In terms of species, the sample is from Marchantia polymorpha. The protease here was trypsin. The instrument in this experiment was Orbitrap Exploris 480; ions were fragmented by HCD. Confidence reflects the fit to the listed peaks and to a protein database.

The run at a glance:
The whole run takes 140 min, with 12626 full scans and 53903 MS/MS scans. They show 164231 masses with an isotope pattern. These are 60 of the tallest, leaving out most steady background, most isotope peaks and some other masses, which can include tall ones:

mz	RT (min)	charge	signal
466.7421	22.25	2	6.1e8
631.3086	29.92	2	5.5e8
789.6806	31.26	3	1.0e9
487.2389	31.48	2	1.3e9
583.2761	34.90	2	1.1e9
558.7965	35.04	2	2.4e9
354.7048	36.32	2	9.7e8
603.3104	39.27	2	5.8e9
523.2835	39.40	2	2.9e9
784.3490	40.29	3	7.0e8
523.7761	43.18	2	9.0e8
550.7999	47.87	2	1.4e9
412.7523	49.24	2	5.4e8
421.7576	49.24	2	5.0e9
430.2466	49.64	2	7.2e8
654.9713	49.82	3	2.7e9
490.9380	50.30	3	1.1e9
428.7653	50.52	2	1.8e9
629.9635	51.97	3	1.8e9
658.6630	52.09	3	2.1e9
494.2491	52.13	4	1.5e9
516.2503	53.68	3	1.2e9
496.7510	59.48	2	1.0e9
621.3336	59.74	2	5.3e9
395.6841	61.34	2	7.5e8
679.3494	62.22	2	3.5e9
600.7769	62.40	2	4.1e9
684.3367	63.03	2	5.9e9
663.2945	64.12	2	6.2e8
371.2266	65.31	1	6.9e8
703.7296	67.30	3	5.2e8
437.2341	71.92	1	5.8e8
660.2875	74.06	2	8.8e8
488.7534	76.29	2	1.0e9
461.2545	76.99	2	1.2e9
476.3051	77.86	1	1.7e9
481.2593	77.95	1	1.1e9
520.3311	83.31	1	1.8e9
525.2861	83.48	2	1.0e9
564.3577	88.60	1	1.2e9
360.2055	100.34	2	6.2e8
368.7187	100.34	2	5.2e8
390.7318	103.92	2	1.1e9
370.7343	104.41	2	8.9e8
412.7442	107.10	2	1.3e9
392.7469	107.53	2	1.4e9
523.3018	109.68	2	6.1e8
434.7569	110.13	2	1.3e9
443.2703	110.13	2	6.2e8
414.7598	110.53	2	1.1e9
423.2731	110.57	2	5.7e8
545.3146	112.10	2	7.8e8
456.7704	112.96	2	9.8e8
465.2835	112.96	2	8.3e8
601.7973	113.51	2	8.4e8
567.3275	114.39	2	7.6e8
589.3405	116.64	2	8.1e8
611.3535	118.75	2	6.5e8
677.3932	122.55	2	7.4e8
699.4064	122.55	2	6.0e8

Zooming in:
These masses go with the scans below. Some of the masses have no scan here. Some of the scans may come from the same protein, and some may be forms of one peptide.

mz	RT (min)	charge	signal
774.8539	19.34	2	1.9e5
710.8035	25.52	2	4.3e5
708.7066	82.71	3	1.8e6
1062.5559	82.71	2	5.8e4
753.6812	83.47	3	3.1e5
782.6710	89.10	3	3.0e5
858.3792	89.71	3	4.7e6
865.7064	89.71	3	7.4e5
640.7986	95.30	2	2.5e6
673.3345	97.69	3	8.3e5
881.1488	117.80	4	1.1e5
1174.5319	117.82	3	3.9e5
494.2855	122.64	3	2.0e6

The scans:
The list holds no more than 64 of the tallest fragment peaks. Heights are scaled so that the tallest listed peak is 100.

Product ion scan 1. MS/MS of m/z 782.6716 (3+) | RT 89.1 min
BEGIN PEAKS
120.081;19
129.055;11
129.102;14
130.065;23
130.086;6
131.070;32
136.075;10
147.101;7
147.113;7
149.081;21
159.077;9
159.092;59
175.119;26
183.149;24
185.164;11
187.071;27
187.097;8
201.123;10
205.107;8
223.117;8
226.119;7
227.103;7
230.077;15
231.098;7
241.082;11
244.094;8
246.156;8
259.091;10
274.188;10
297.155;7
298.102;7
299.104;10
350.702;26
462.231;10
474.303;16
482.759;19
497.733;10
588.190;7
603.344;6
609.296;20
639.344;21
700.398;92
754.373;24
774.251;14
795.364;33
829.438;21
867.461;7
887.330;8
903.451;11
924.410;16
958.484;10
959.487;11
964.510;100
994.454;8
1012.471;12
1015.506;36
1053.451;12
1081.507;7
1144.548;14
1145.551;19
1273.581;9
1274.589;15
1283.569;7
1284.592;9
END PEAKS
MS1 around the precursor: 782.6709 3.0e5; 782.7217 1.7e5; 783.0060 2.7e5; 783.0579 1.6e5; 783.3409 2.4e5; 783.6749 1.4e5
Fragment matches: 159.092 -> immonium W, 175.119 -> y1, 230.077 -> b2, 274.188 -> y2, 350.702 -> y6(2+), 474.303 -> y4, 588.190 -> b5, 603.344 -> y5, 700.398 -> y6, 774.251 -> b7, 829.438 -> y7, 887.330 -> b8, 958.484 -> y8, 959.487 -> y8 M+1, 1015.506 -> y9, 1144.548 -> y10, 1145.551 -> y10 M+1, 1273.581 -> y11
Sequence: NDDQDADLWEEGEEPETVVR (prob. 0.99)
Source protein: Putative rRNA methyltransferase (AXG93_1774s1070, A0A176W1Q6)

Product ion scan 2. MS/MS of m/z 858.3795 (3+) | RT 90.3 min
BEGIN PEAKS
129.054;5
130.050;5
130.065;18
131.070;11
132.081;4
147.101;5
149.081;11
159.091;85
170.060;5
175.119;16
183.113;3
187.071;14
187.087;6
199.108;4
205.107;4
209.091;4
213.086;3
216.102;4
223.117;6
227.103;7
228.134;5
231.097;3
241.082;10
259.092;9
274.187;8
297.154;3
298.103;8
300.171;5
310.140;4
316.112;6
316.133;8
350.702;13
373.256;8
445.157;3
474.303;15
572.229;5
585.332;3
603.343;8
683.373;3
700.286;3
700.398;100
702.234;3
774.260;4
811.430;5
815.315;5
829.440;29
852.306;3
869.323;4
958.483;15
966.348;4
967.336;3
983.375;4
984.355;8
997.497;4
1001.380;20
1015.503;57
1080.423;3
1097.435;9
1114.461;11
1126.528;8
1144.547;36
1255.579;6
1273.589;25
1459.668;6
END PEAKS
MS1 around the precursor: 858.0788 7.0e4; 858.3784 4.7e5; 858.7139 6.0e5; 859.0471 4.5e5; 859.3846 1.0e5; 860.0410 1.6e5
Against scan 1, the neutral mass is about 227.12 Da heavier. Shared peaks include scan 1's y5, y6, y6(2+), y7, y8, y9, y10 and y11. Moved by the same mass: that scan's b5 to 815.315 (b7 here), b7 to 1001.380 (b9 here), b8 to 1114.461 (b10 here).
Fragment matches: 159.091 -> immonium W, 175.119 -> y1, 187.071 -> internal DA, 199.108 -> internal EP-CO, 209.091 -> internal EP-H2O, 213.086 -> internal ET-H2O, 227.103 -> internal EP, 228.134 -> b2, 231.097 -> internal ET, 241.082 -> internal EE-H2O, 259.092 -> internal EE, 274.187 -> y2, 298.103 -> internal EEG-H2O, 300.171 -> internal LW, 316.112 -> internal EEG, 350.702 -> y6(2+), 373.256 -> y3, 445.157 -> internal EEGE, 474.303 -> y4, 572.229 -> b5, 585.332 -> y5-H2O, 603.343 -> y5, 683.373 -> y6-NH3, 700.286 -> b6, 700.398 -> y6, 811.430 -> y7-H2O, 815.315 -> b7, 829.440 -> y7, 869.323 -> b8-NH3, 958.483 -> y8, 983.375 -> b9-H2O, 984.355 -> b9-NH3, 997.497 -> y9-H2O, 1001.380 -> b9, 1015.503 -> y9, 1097.435 -> b10-NH3, 1114.461 -> b10, 1126.528 -> y10-H2O, 1144.547 -> y10, 1255.579 -> y11-H2O, 1273.589 -> y11, 1459.668 -> y12
Sequence: LNNDDQDADLWEEGEEPETVVR (prob. 0.99)
Source protein: Putative rRNA methyltransferase (AXG93_1774s1070, A0A176W1Q6)

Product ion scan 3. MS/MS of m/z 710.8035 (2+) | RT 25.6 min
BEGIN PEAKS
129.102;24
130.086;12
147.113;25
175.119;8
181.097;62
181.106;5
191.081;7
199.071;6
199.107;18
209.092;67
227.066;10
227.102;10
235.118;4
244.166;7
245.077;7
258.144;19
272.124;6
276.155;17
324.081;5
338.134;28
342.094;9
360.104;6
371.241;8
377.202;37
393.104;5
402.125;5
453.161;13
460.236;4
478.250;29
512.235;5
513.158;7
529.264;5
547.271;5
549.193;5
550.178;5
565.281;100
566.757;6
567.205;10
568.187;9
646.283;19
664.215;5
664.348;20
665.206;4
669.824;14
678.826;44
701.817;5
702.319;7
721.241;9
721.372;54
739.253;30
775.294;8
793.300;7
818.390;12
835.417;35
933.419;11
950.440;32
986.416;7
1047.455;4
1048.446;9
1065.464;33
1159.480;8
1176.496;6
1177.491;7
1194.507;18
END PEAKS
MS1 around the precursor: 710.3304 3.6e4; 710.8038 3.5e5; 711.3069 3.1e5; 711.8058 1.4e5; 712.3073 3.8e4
Fragment matches: 129.102 -> y1-H2O, 130.086 -> y1-NH3, 147.113 -> y1, 199.107 -> a2, 209.092 -> b2-H2O, 227.066 -> internal ED-H2O, 227.102 -> b2, 245.077 -> internal ED, 258.144 -> y2-H2O, 276.155 -> y2, 338.134 -> b3-H2O, 342.094 -> internal EDD-H2O, 360.104 -> internal EDD, 377.202 -> y3, 402.125 -> internal DDNG, 453.161 -> b4-H2O, 460.236 -> y4-H2O, 478.250 -> y4, 547.271 -> y5-H2O, 565.281 -> y5, 568.187 -> b5-H2O, 646.283 -> y12(2+), 664.348 -> y6, 721.372 -> y7, 739.253 -> b7-H2O, 818.390 -> y8-NH3, 835.417 -> y8, 933.419 -> y9-NH3, 950.440 -> y9, 1047.455 -> y10-H2O, 1048.446 -> y10-NH3, 1065.464 -> y10, 1176.496 -> y11-H2O, 1177.491 -> y11-NH3, 1194.507 -> y11
Sequence: EPEDDNGVSTTEK (prob. 0.99)
Source protein: Putative rRNA methyltransferase (AXG93_1774s1070, A0A176W1Q6)

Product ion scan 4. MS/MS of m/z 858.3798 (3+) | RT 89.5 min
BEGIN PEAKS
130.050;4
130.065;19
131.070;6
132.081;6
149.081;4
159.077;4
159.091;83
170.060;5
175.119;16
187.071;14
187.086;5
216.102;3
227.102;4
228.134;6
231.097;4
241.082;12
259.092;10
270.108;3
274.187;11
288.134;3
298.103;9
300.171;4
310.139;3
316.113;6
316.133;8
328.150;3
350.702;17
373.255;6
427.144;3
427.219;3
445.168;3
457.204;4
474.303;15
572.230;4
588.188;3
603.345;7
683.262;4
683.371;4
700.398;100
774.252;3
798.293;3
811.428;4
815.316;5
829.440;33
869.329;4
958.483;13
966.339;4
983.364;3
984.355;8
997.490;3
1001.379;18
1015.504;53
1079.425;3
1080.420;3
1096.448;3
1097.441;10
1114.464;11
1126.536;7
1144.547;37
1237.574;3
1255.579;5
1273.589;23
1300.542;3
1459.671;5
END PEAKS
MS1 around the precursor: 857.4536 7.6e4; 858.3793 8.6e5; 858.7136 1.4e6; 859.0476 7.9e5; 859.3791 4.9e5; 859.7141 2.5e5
Same precursor as scan 2. Recurring here: that scan's y6, y6(2+), y7, y8, y9, y10, y11 and y12.
Fragment matches: 159.077 -> internal DA-CO, 159.091 -> immonium W, 175.119 -> y1, 187.071 -> internal DA, 227.102 -> internal EP, 228.134 -> b2, 231.097 -> internal ET, 241.082 -> internal EE-H2O, 259.092 -> internal EE, 274.187 -> y2, 298.103 -> internal EEG-H2O, 300.171 -> internal LW, 310.139 -> internal PET-H2O, 316.113 -> internal EEG, 328.150 -> internal PET, 350.702 -> y6(2+), 373.255 -> y3, 427.219 -> internal PETV, 445.168 -> internal WEE, 457.204 -> b4, 474.303 -> y4, 572.230 -> b5, 603.345 -> y5, 683.262 -> b6-NH3, 683.371 -> y6-NH3, 700.398 -> y6, 798.293 -> b7-NH3, 811.428 -> y7-H2O, 815.316 -> b7, 829.440 -> y7, 869.329 -> b8-NH3, 958.483 -> y8, 983.364 -> b9-H2O, 984.355 -> b9-NH3, 997.490 -> y9-H2O, 1001.379 -> b9, 1015.504 -> y9, 1096.448 -> b10-H2O, 1097.441 -> b10-NH3, 1114.464 -> b10, 1126.536 -> y10-H2O, 1144.547 -> y10, 1255.579 -> y11-H2O, 1273.589 -> y11, 1300.542 -> b11, 1459.671 -> y12
Sequence: LNNDDQDADLWEEGEEPETVVR (prob. 0.99)
Source protein: Putative rRNA methyltransferase (AXG93_1774s1070, A0A176W1Q6)

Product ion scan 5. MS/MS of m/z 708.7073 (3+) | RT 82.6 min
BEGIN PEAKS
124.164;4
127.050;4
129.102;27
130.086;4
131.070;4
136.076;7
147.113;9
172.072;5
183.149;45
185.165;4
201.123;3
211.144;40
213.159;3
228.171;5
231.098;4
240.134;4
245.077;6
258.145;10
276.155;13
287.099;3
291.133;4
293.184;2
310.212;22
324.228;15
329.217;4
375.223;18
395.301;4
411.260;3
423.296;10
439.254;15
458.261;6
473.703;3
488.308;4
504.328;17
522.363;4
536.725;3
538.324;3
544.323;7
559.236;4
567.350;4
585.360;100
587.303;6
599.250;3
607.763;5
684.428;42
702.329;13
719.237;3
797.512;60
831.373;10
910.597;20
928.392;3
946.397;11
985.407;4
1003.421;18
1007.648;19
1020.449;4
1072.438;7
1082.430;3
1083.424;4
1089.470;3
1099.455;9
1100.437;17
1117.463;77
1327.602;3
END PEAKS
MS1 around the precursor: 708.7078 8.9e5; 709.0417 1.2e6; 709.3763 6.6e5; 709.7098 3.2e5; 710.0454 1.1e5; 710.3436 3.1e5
Fragment matches: 129.102 -> y1-H2O, 130.086 -> y1-NH3, 147.113 -> y1, 172.072 -> internal GN, 185.165 -> internal LV-CO, 201.123 -> internal VT, 211.144 -> b2-NH3, 213.159 -> internal LV, 228.171 -> b2, 231.098 -> internal TE, 245.077 -> internal ED, 258.145 -> y2-H2O, 276.155 -> y2, 287.099 -> internal DGN, 293.184 -> y5(2+), 310.212 -> internal LVP, 324.228 -> internal PLL, 329.217 -> b3, 375.223 -> y3, 423.296 -> internal PLLV, 439.254 -> internal PLVE, 458.261 -> b4, 473.703 -> b8(2+), 488.308 -> y4, 504.328 -> y9(2+), 559.236 -> b10(2+), 567.350 -> y5-H2O, 585.360 -> y5, 587.303 -> b5, 599.250 -> b11-NH3(2+), 607.763 -> b11(2+), 684.428 -> y6, 702.329 -> b6, 797.512 -> y7, 831.373 -> b7, 910.597 -> y8, 928.392 -> b8-H2O, 946.397 -> b8, 985.407 -> b9-H2O, 1003.421 -> b9, 1007.648 -> y9, 1089.470 -> a10, 1099.455 -> b10-H2O, 1100.437 -> b10-NH3, 1117.463 -> b10, 1327.602 -> b12
Sequence: KVTEEDEDGNPLLVPLVEK (prob. 0.99)
Source protein: Putative rRNA methyltransferase (AXG93_1774s1070, A0A176W1Q6)

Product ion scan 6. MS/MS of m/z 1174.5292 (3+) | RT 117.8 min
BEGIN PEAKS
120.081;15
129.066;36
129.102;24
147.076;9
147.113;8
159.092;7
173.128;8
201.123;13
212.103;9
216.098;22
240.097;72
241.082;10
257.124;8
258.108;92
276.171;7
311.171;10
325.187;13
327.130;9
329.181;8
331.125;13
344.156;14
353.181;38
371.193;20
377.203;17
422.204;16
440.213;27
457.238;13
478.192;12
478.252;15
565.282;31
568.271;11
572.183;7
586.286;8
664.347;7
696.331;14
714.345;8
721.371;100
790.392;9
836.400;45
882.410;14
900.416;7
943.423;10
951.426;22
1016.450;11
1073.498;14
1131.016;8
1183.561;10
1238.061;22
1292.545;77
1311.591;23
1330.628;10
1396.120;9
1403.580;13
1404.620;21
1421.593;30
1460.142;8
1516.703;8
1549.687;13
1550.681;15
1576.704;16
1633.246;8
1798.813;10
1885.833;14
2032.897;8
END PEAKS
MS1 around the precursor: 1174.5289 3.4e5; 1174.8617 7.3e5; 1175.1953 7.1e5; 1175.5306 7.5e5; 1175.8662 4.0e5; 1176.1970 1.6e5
Compared with scan 3, the neutral mass is about 2100.97 Da heavier. Shared peaks include that scan's y1, y3, y4, y5, y6 and y7.
Fragment matches: 120.081 -> immonium F, 129.102 -> y1-H2O, 147.113 -> y1, 159.092 -> immonium W, 173.128 -> internal LS-CO, 201.123 -> internal LS, 216.098 -> internal SQ, 240.097 -> b2-H2O, 241.082 -> b2-NH3, 257.124 -> internal QQ, 258.108 -> b2, 276.171 -> internal FK, 311.171 -> internal QLS-H2O, 329.181 -> internal QLS, 331.125 -> internal SQD, 344.156 -> internal SQQ, 353.181 -> b3-H2O, 371.193 -> b3, 377.203 -> y3, 440.213 -> b4-H2O, 457.238 -> internal QLSQ, 478.192 -> internal FSQD, 478.252 -> y4, 565.282 -> y5, 568.271 -> b5-H2O, 572.183 -> internal PEDDN(+0.98), 586.286 -> b5, 664.347 -> y6, 696.331 -> b6-H2O, 714.345 -> b6, 721.371 -> y7, 836.400 -> y8, 882.410 -> b7-H2O, 900.416 -> b7, 951.426 -> y9, 1016.450 -> y18(2+), 1238.061 -> y22(2+), 1292.545 -> y12, 1311.591 -> y23(2+), 1396.120 -> y24-NH3(2+), 1403.580 -> y13-H2O, 1404.620 -> y24(2+), 1421.593 -> y13, 1460.142 -> y25-NH3(2+), 1549.687 -> y14, 1550.681 -> y14 M+1
Sequence: EQLSQQWFSQDIFSTFKEPEDDN(+0.98)GVSTTEK (prob. 0.99)
Source protein: Putative rRNA methyltransferase (AXG93_1774s1070, A0A176W1Q6)

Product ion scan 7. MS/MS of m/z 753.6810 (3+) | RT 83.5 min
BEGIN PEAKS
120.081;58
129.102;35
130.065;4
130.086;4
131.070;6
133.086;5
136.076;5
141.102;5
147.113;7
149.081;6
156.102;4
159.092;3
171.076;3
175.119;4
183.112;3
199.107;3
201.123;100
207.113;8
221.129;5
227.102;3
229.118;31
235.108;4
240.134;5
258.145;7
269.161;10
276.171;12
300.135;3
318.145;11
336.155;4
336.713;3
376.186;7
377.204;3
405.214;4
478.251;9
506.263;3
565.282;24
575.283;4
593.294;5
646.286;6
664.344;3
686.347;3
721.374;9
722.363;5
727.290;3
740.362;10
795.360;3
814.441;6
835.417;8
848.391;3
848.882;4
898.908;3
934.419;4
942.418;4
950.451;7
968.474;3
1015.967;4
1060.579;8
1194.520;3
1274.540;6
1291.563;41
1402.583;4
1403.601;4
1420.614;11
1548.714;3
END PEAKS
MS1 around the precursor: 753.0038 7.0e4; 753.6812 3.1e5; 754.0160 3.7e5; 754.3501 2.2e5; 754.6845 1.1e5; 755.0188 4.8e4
Against scan 3, this peptide measures about 838.43 Da heavier. Recurring here: scan 3's y4, y5, y6, y7, y8, y9, y11 and y12(2+).
Fragment matches: 120.081 -> immonium F, 129.102 -> y1-H2O, 130.086 -> y1-NH3, 147.113 -> y1, 199.107 -> internal EP-CO, 201.123 -> a2, 207.113 -> internal FS-CO, 227.102 -> internal EP, 229.118 -> b2, 235.108 -> internal FS, 258.145 -> y2-H2O, 276.171 -> internal FK, 318.145 -> internal FST-H2O, 336.155 -> internal FST, 376.186 -> b3, 377.204 -> y3, 405.214 -> internal FKE, 478.251 -> y4, 506.263 -> internal TFKE, 565.282 -> y5, 646.286 -> y12(2+), 664.344 -> y6, 721.374 -> y7, 835.417 -> y8, 848.391 -> y15(2+), 898.908 -> y16(2+), 942.418 -> y17(2+), 950.451 -> y9, 968.474 -> b8, 1015.967 -> y18(2+), 1194.520 -> y11, 1274.540 -> y12-NH3, 1291.563 -> y12, 1402.583 -> y13-H2O, 1403.601 -> y13-NH3, 1420.614 -> y13, 1548.714 -> y14
Sequence: DIFSTFKEPEDDNGVSTTEK (prob. 0.99)
Source protein: Putative rRNA methyltransferase (AXG93_1774s1070, A0A176W1Q6)

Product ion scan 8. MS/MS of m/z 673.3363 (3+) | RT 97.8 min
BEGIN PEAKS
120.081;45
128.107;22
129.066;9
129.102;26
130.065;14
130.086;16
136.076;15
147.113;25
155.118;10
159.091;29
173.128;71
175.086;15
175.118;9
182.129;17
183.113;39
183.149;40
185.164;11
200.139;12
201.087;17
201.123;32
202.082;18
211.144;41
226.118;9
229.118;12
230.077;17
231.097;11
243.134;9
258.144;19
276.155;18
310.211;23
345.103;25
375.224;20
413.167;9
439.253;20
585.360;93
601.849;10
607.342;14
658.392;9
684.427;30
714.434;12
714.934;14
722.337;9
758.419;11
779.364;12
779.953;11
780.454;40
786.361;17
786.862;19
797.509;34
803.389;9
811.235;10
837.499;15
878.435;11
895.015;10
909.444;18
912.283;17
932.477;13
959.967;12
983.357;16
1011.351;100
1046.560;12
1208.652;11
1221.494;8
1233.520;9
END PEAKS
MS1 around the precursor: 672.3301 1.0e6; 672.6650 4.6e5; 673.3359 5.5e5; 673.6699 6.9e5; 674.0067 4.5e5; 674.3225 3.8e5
Relative to scan 5, this peptide measures about 106.11 Da lighter. Recurring here: scan 5's y1, y2, y3, y5, y6 and y7. Moved by the same mass: scan 5's b10 to 1011.351 (b9 here), b12 to 1221.494 (b11 here).
Fragment matches: 129.102 -> y1-H2O, 130.086 -> y1-NH3, 147.113 -> y1, 173.128 -> a2, 183.113 -> b2-H2O, 183.149 -> internal PL-CO, 201.123 -> b2, 211.144 -> internal PL, 229.118 -> internal VE, 231.097 -> internal TE, 258.144 -> y2-H2O, 276.155 -> y2, 310.211 -> internal LVP, 375.224 -> y3, 439.253 -> internal PLVE, 585.360 -> y5, 684.427 -> y6, 797.509 -> y7, 909.444 -> y16(2+), 959.967 -> y17(2+), 983.357 -> a9, 1011.351 -> b9, 1221.494 -> b11
Sequence: VTEEDEDGNPLLVPLVEK with a sodium ion in place of a proton (+21.982 Da); the site is not settled (prob. 0.90)
Source protein: Putative rRNA methyltransferase (AXG93_1774s1070, A0A176W1Q6)

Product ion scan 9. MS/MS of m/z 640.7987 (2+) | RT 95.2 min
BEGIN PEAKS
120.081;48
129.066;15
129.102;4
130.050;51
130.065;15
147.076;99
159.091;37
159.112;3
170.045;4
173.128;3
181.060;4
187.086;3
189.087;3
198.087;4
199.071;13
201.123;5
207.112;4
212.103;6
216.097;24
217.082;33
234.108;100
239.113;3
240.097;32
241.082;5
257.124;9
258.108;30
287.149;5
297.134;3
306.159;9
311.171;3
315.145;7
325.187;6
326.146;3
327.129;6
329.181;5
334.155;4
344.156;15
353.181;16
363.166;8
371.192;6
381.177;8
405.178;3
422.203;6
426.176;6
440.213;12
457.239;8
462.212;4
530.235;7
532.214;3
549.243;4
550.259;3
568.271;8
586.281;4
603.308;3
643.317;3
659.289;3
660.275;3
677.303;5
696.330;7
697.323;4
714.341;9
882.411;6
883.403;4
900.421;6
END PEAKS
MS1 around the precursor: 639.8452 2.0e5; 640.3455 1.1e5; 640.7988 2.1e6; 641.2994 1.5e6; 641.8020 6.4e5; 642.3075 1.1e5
Against scan 6, this peptide measures about 2240.98 Da lighter. The peaks in common include that scan's b2, b3, b5, b6 and b7.
Fragment matches: 120.081 -> immonium F, 129.066 -> y1-H2O, 130.050 -> y1-NH3, 147.076 -> y1, 159.091 -> immonium W, 173.128 -> internal LS-CO, 201.123 -> internal LS, 216.097 -> y2-H2O, 217.082 -> y2-NH3, 234.108 -> y2, 240.097 -> b2-H2O, 241.082 -> b2-NH3, 257.124 -> internal QQ, 258.108 -> b2, 287.149 -> internal QW-CO, 306.159 -> internal WF-CO, 311.171 -> internal QLS-H2O, 315.145 -> internal QW, 326.146 -> internal SQQ-H2O, 329.181 -> internal QLS, 334.155 -> internal WF, 344.156 -> internal SQQ, 353.181 -> b3-H2O, 363.166 -> y3-H2O, 371.192 -> b3, 381.177 -> y3, 440.213 -> b4-H2O, 457.239 -> internal QLSQ, 462.212 -> internal QWF, 530.235 -> internal SQQW, 549.243 -> y4-H2O, 568.271 -> b5-H2O, 586.281 -> b5, 677.303 -> y5-H2O, 696.330 -> b6-H2O, 714.341 -> b6, 882.411 -> b7-H2O, 900.421 -> b7
Sequence: EQLSQQWFSQ (prob. 0.99)
Source protein: Putative rRNA methyltransferase (AXG93_1774s1070, A0A176W1Q6)

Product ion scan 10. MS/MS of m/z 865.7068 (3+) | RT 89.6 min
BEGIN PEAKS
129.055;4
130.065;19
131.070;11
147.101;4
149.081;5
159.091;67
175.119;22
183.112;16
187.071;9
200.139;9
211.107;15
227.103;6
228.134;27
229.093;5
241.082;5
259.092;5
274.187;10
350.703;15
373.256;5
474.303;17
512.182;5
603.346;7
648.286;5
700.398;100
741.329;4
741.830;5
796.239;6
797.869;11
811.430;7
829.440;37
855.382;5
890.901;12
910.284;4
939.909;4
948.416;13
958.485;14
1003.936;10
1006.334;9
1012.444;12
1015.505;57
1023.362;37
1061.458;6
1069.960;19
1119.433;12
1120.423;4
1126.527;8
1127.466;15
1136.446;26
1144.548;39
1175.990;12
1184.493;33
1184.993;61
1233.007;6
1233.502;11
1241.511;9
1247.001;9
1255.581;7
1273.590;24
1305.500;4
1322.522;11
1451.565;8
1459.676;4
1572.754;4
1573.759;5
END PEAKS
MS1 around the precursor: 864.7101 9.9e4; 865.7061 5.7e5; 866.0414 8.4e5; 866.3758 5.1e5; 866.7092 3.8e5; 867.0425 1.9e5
Against scan 4, the neutral mass is about 21.98 Da heavier. Recurring here: scan 4's y6, y6(2+), y7, y8, y9, y10, y11 and y12. Moved by the same mass: scan 4's b9 to 1023.362, b10 to 1136.446, b11 to 1322.522.
Fragment matches: 159.091 -> immonium W, 175.119 -> y1, 187.071 -> internal DA, 200.139 -> a2, 211.107 -> b2-NH3, 227.103 -> internal EP, 228.134 -> b2, 229.093 -> internal NN, 241.082 -> internal EE-H2O, 259.092 -> internal EE, 274.187 -> y2, 350.703 -> y6(2+), 373.256 -> y3, 474.303 -> y4, 603.346 -> y5, 700.398 -> y6, 811.430 -> y7-H2O, 829.440 -> y7, 855.382 -> y14(2+), 890.901 -> y15(2+), 939.909 -> y16-NH3(2+), 948.416 -> y16(2+), 958.485 -> y8, 1003.936 -> y17-NH3(2+), 1006.334 -> b9-NH3, 1012.444 -> y17(2+), 1015.505 -> y9, 1023.362 -> b9, 1069.960 -> y18(2+), 1126.527 -> y10-H2O, 1127.466 -> y19(2+), 1136.446 -> b10, 1144.548 -> y10, 1175.990 -> y20-NH3(2+), 1184.493 -> y20(2+), 1184.993 -> y20(2+) M+1, 1233.007 -> y21-NH3(2+), 1233.502 -> y21-NH3(2+) M+1, 1241.511 -> y21(2+), 1255.581 -> y11-H2O, 1273.590 -> y11, 1305.500 -> b11-NH3, 1322.522 -> b11, 1451.565 -> b12, 1459.676 -> y12, 1572.754 -> y13, 1573.759 -> y13 M+1
Sequence: LNNDDQDADLWEEGEEPETVVR plus a sodium ion in place of a proton (+21.982 Da), site not determined (prob. 0.90)
Source protein: Putative rRNA methyltransferase (AXG93_1774s1070, A0A176W1Q6)

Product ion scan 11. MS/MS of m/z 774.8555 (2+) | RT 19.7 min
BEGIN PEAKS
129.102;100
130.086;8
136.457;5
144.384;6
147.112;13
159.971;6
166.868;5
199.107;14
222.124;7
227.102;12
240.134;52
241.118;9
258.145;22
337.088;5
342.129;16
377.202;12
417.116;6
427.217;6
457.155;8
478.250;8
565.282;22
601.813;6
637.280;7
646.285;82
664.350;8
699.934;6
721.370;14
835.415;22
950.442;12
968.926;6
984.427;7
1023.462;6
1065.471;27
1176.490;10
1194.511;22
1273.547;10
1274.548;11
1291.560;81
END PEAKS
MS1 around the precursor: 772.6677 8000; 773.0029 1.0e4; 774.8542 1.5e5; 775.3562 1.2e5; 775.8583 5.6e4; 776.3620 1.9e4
Against scan 3, the neutral mass is about 128.10 Da heavier. The peaks in common include scan 3's y5, y6, y7, y8, y9, y10, y11 and y12(2+).
Fragment matches: 129.102 -> y1-H2O, 130.086 -> y1-NH3, 147.112 -> y1, 199.107 -> internal EP-CO, 227.102 -> internal EP, 240.134 -> b2-H2O, 241.118 -> b2-NH3, 258.145 -> b2, 342.129 -> internal PED, 377.202 -> y3, 457.155 -> internal PEDD, 478.250 -> y4, 565.282 -> y5, 637.280 -> b12(2+), 646.285 -> y12(2+), 664.350 -> y6, 721.370 -> y7, 835.415 -> y8, 950.442 -> y9, 984.427 -> b9, 1065.471 -> y10, 1176.490 -> y11-H2O, 1194.511 -> y11, 1273.547 -> b12, 1274.548 -> y12-NH3, 1291.560 -> y12
Sequence: KEPEDDNGVSTTEK (prob. 0.99)
Source protein: Putative rRNA methyltransferase (AXG93_1774s1070, A0A176W1Q6)

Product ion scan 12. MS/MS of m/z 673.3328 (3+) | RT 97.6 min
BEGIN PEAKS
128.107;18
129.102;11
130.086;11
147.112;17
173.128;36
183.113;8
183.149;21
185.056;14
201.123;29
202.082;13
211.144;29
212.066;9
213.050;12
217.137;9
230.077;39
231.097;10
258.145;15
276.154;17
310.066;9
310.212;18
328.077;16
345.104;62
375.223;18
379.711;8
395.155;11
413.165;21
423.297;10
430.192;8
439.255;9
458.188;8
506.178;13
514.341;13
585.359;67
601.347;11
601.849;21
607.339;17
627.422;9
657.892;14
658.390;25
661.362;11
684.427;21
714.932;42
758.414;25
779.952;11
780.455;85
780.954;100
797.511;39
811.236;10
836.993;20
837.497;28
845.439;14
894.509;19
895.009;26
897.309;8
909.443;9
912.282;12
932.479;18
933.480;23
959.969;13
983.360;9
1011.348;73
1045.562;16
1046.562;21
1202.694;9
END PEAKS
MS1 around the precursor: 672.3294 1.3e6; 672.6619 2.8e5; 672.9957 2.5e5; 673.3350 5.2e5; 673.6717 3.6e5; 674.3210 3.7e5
The same precursor as scan 8 and at about the same time. A modification may sit on another residue here, which would move the fragments between the two sites. Shared peaks include that scan's y1, y2, y3, y5, y6, y7, y16(2+) and y17(2+).
Fragment matches: 129.102 -> y1-H2O, 130.086 -> y1-NH3, 147.112 -> y1, 173.128 -> a2, 183.113 -> b2-H2O, 201.123 -> b2, 258.145 -> y2-H2O, 276.154 -> y2, 310.212 -> internal LVP, 375.223 -> y3, 423.297 -> internal PLLV, 439.255 -> internal PLVE, 585.359 -> y5, 684.427 -> y6, 797.511 -> y7, 897.309 -> b8, 909.443 -> y16(2+), 959.969 -> y17(2+), 983.360 -> a9, 1011.348 -> b9
Sequence: VTEEDEDGNPLLVPLVEK + a sodium ion in place of a proton (+21.982 Da) (site open) (prob. 0.90)
Source protein: Putative rRNA methyltransferase (AXG93_1774s1070, A0A176W1Q6)

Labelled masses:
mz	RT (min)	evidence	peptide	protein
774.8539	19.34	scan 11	KEPEDDNGVSTTEK	Putative rRNA methyltransferase (A0A176W1Q6)
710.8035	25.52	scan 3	EPEDDNGVSTTEK	Putative rRNA methyltransferase (A0A176W1Q6)
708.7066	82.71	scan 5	KVTEEDEDGNPLLVPLVEK	Putative rRNA methyltransferase (A0A176W1Q6)
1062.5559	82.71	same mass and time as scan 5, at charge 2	KVTEEDEDGNPLLVPLVEK	Putative rRNA methyltransferase (A0A176W1Q6)
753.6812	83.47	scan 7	DIFSTFKEPEDDNGVSTTEK	Putative rRNA methyltransferase (A0A176W1Q6)
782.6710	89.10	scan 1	NDDQDADLWEEGEEPETVVR	Putative rRNA methyltransferase (A0A176W1Q6)
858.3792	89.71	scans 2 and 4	LNNDDQDADLWEEGEEPETVVR	Putative rRNA methyltransferase (A0A176W1Q6)
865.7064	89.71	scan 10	LNNDDQDADLWEEGEEPETVVR, carrying a sodium ion in place of a proton (+21.982 Da) at an undetermined site	Putative rRNA methyltransferase (A0A176W1Q6)
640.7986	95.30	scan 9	EQLSQQWFSQ	Putative rRNA methyltransferase (A0A176W1Q6)
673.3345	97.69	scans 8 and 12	VTEEDEDGNPLLVPLVEK with a sodium ion in place of a proton (+21.982 Da); the site is not settled	Putative rRNA methyltransferase (A0A176W1Q6)
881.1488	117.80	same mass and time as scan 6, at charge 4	EQLSQQWFSQDIFSTFKEPEDDN(+0.98)GVSTTEK	Putative rRNA methyltransferase (A0A176W1Q6)
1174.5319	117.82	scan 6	EQLSQQWFSQDIFSTFKEPEDDN(+0.98)GVSTTEK	Putative rRNA methyltransferase (A0A176W1Q6)
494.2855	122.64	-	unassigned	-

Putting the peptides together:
- Scans 1, 2, 3, 4, 5, 6, 7, 8, 9, 10, 11 and 12: 9 peptides of Putative rRNA methyltransferase (AXG93_1774s1070, A0A176W1Q6). These scans cover residues 520-541, 545-563 and 569-598 of its 866 residues.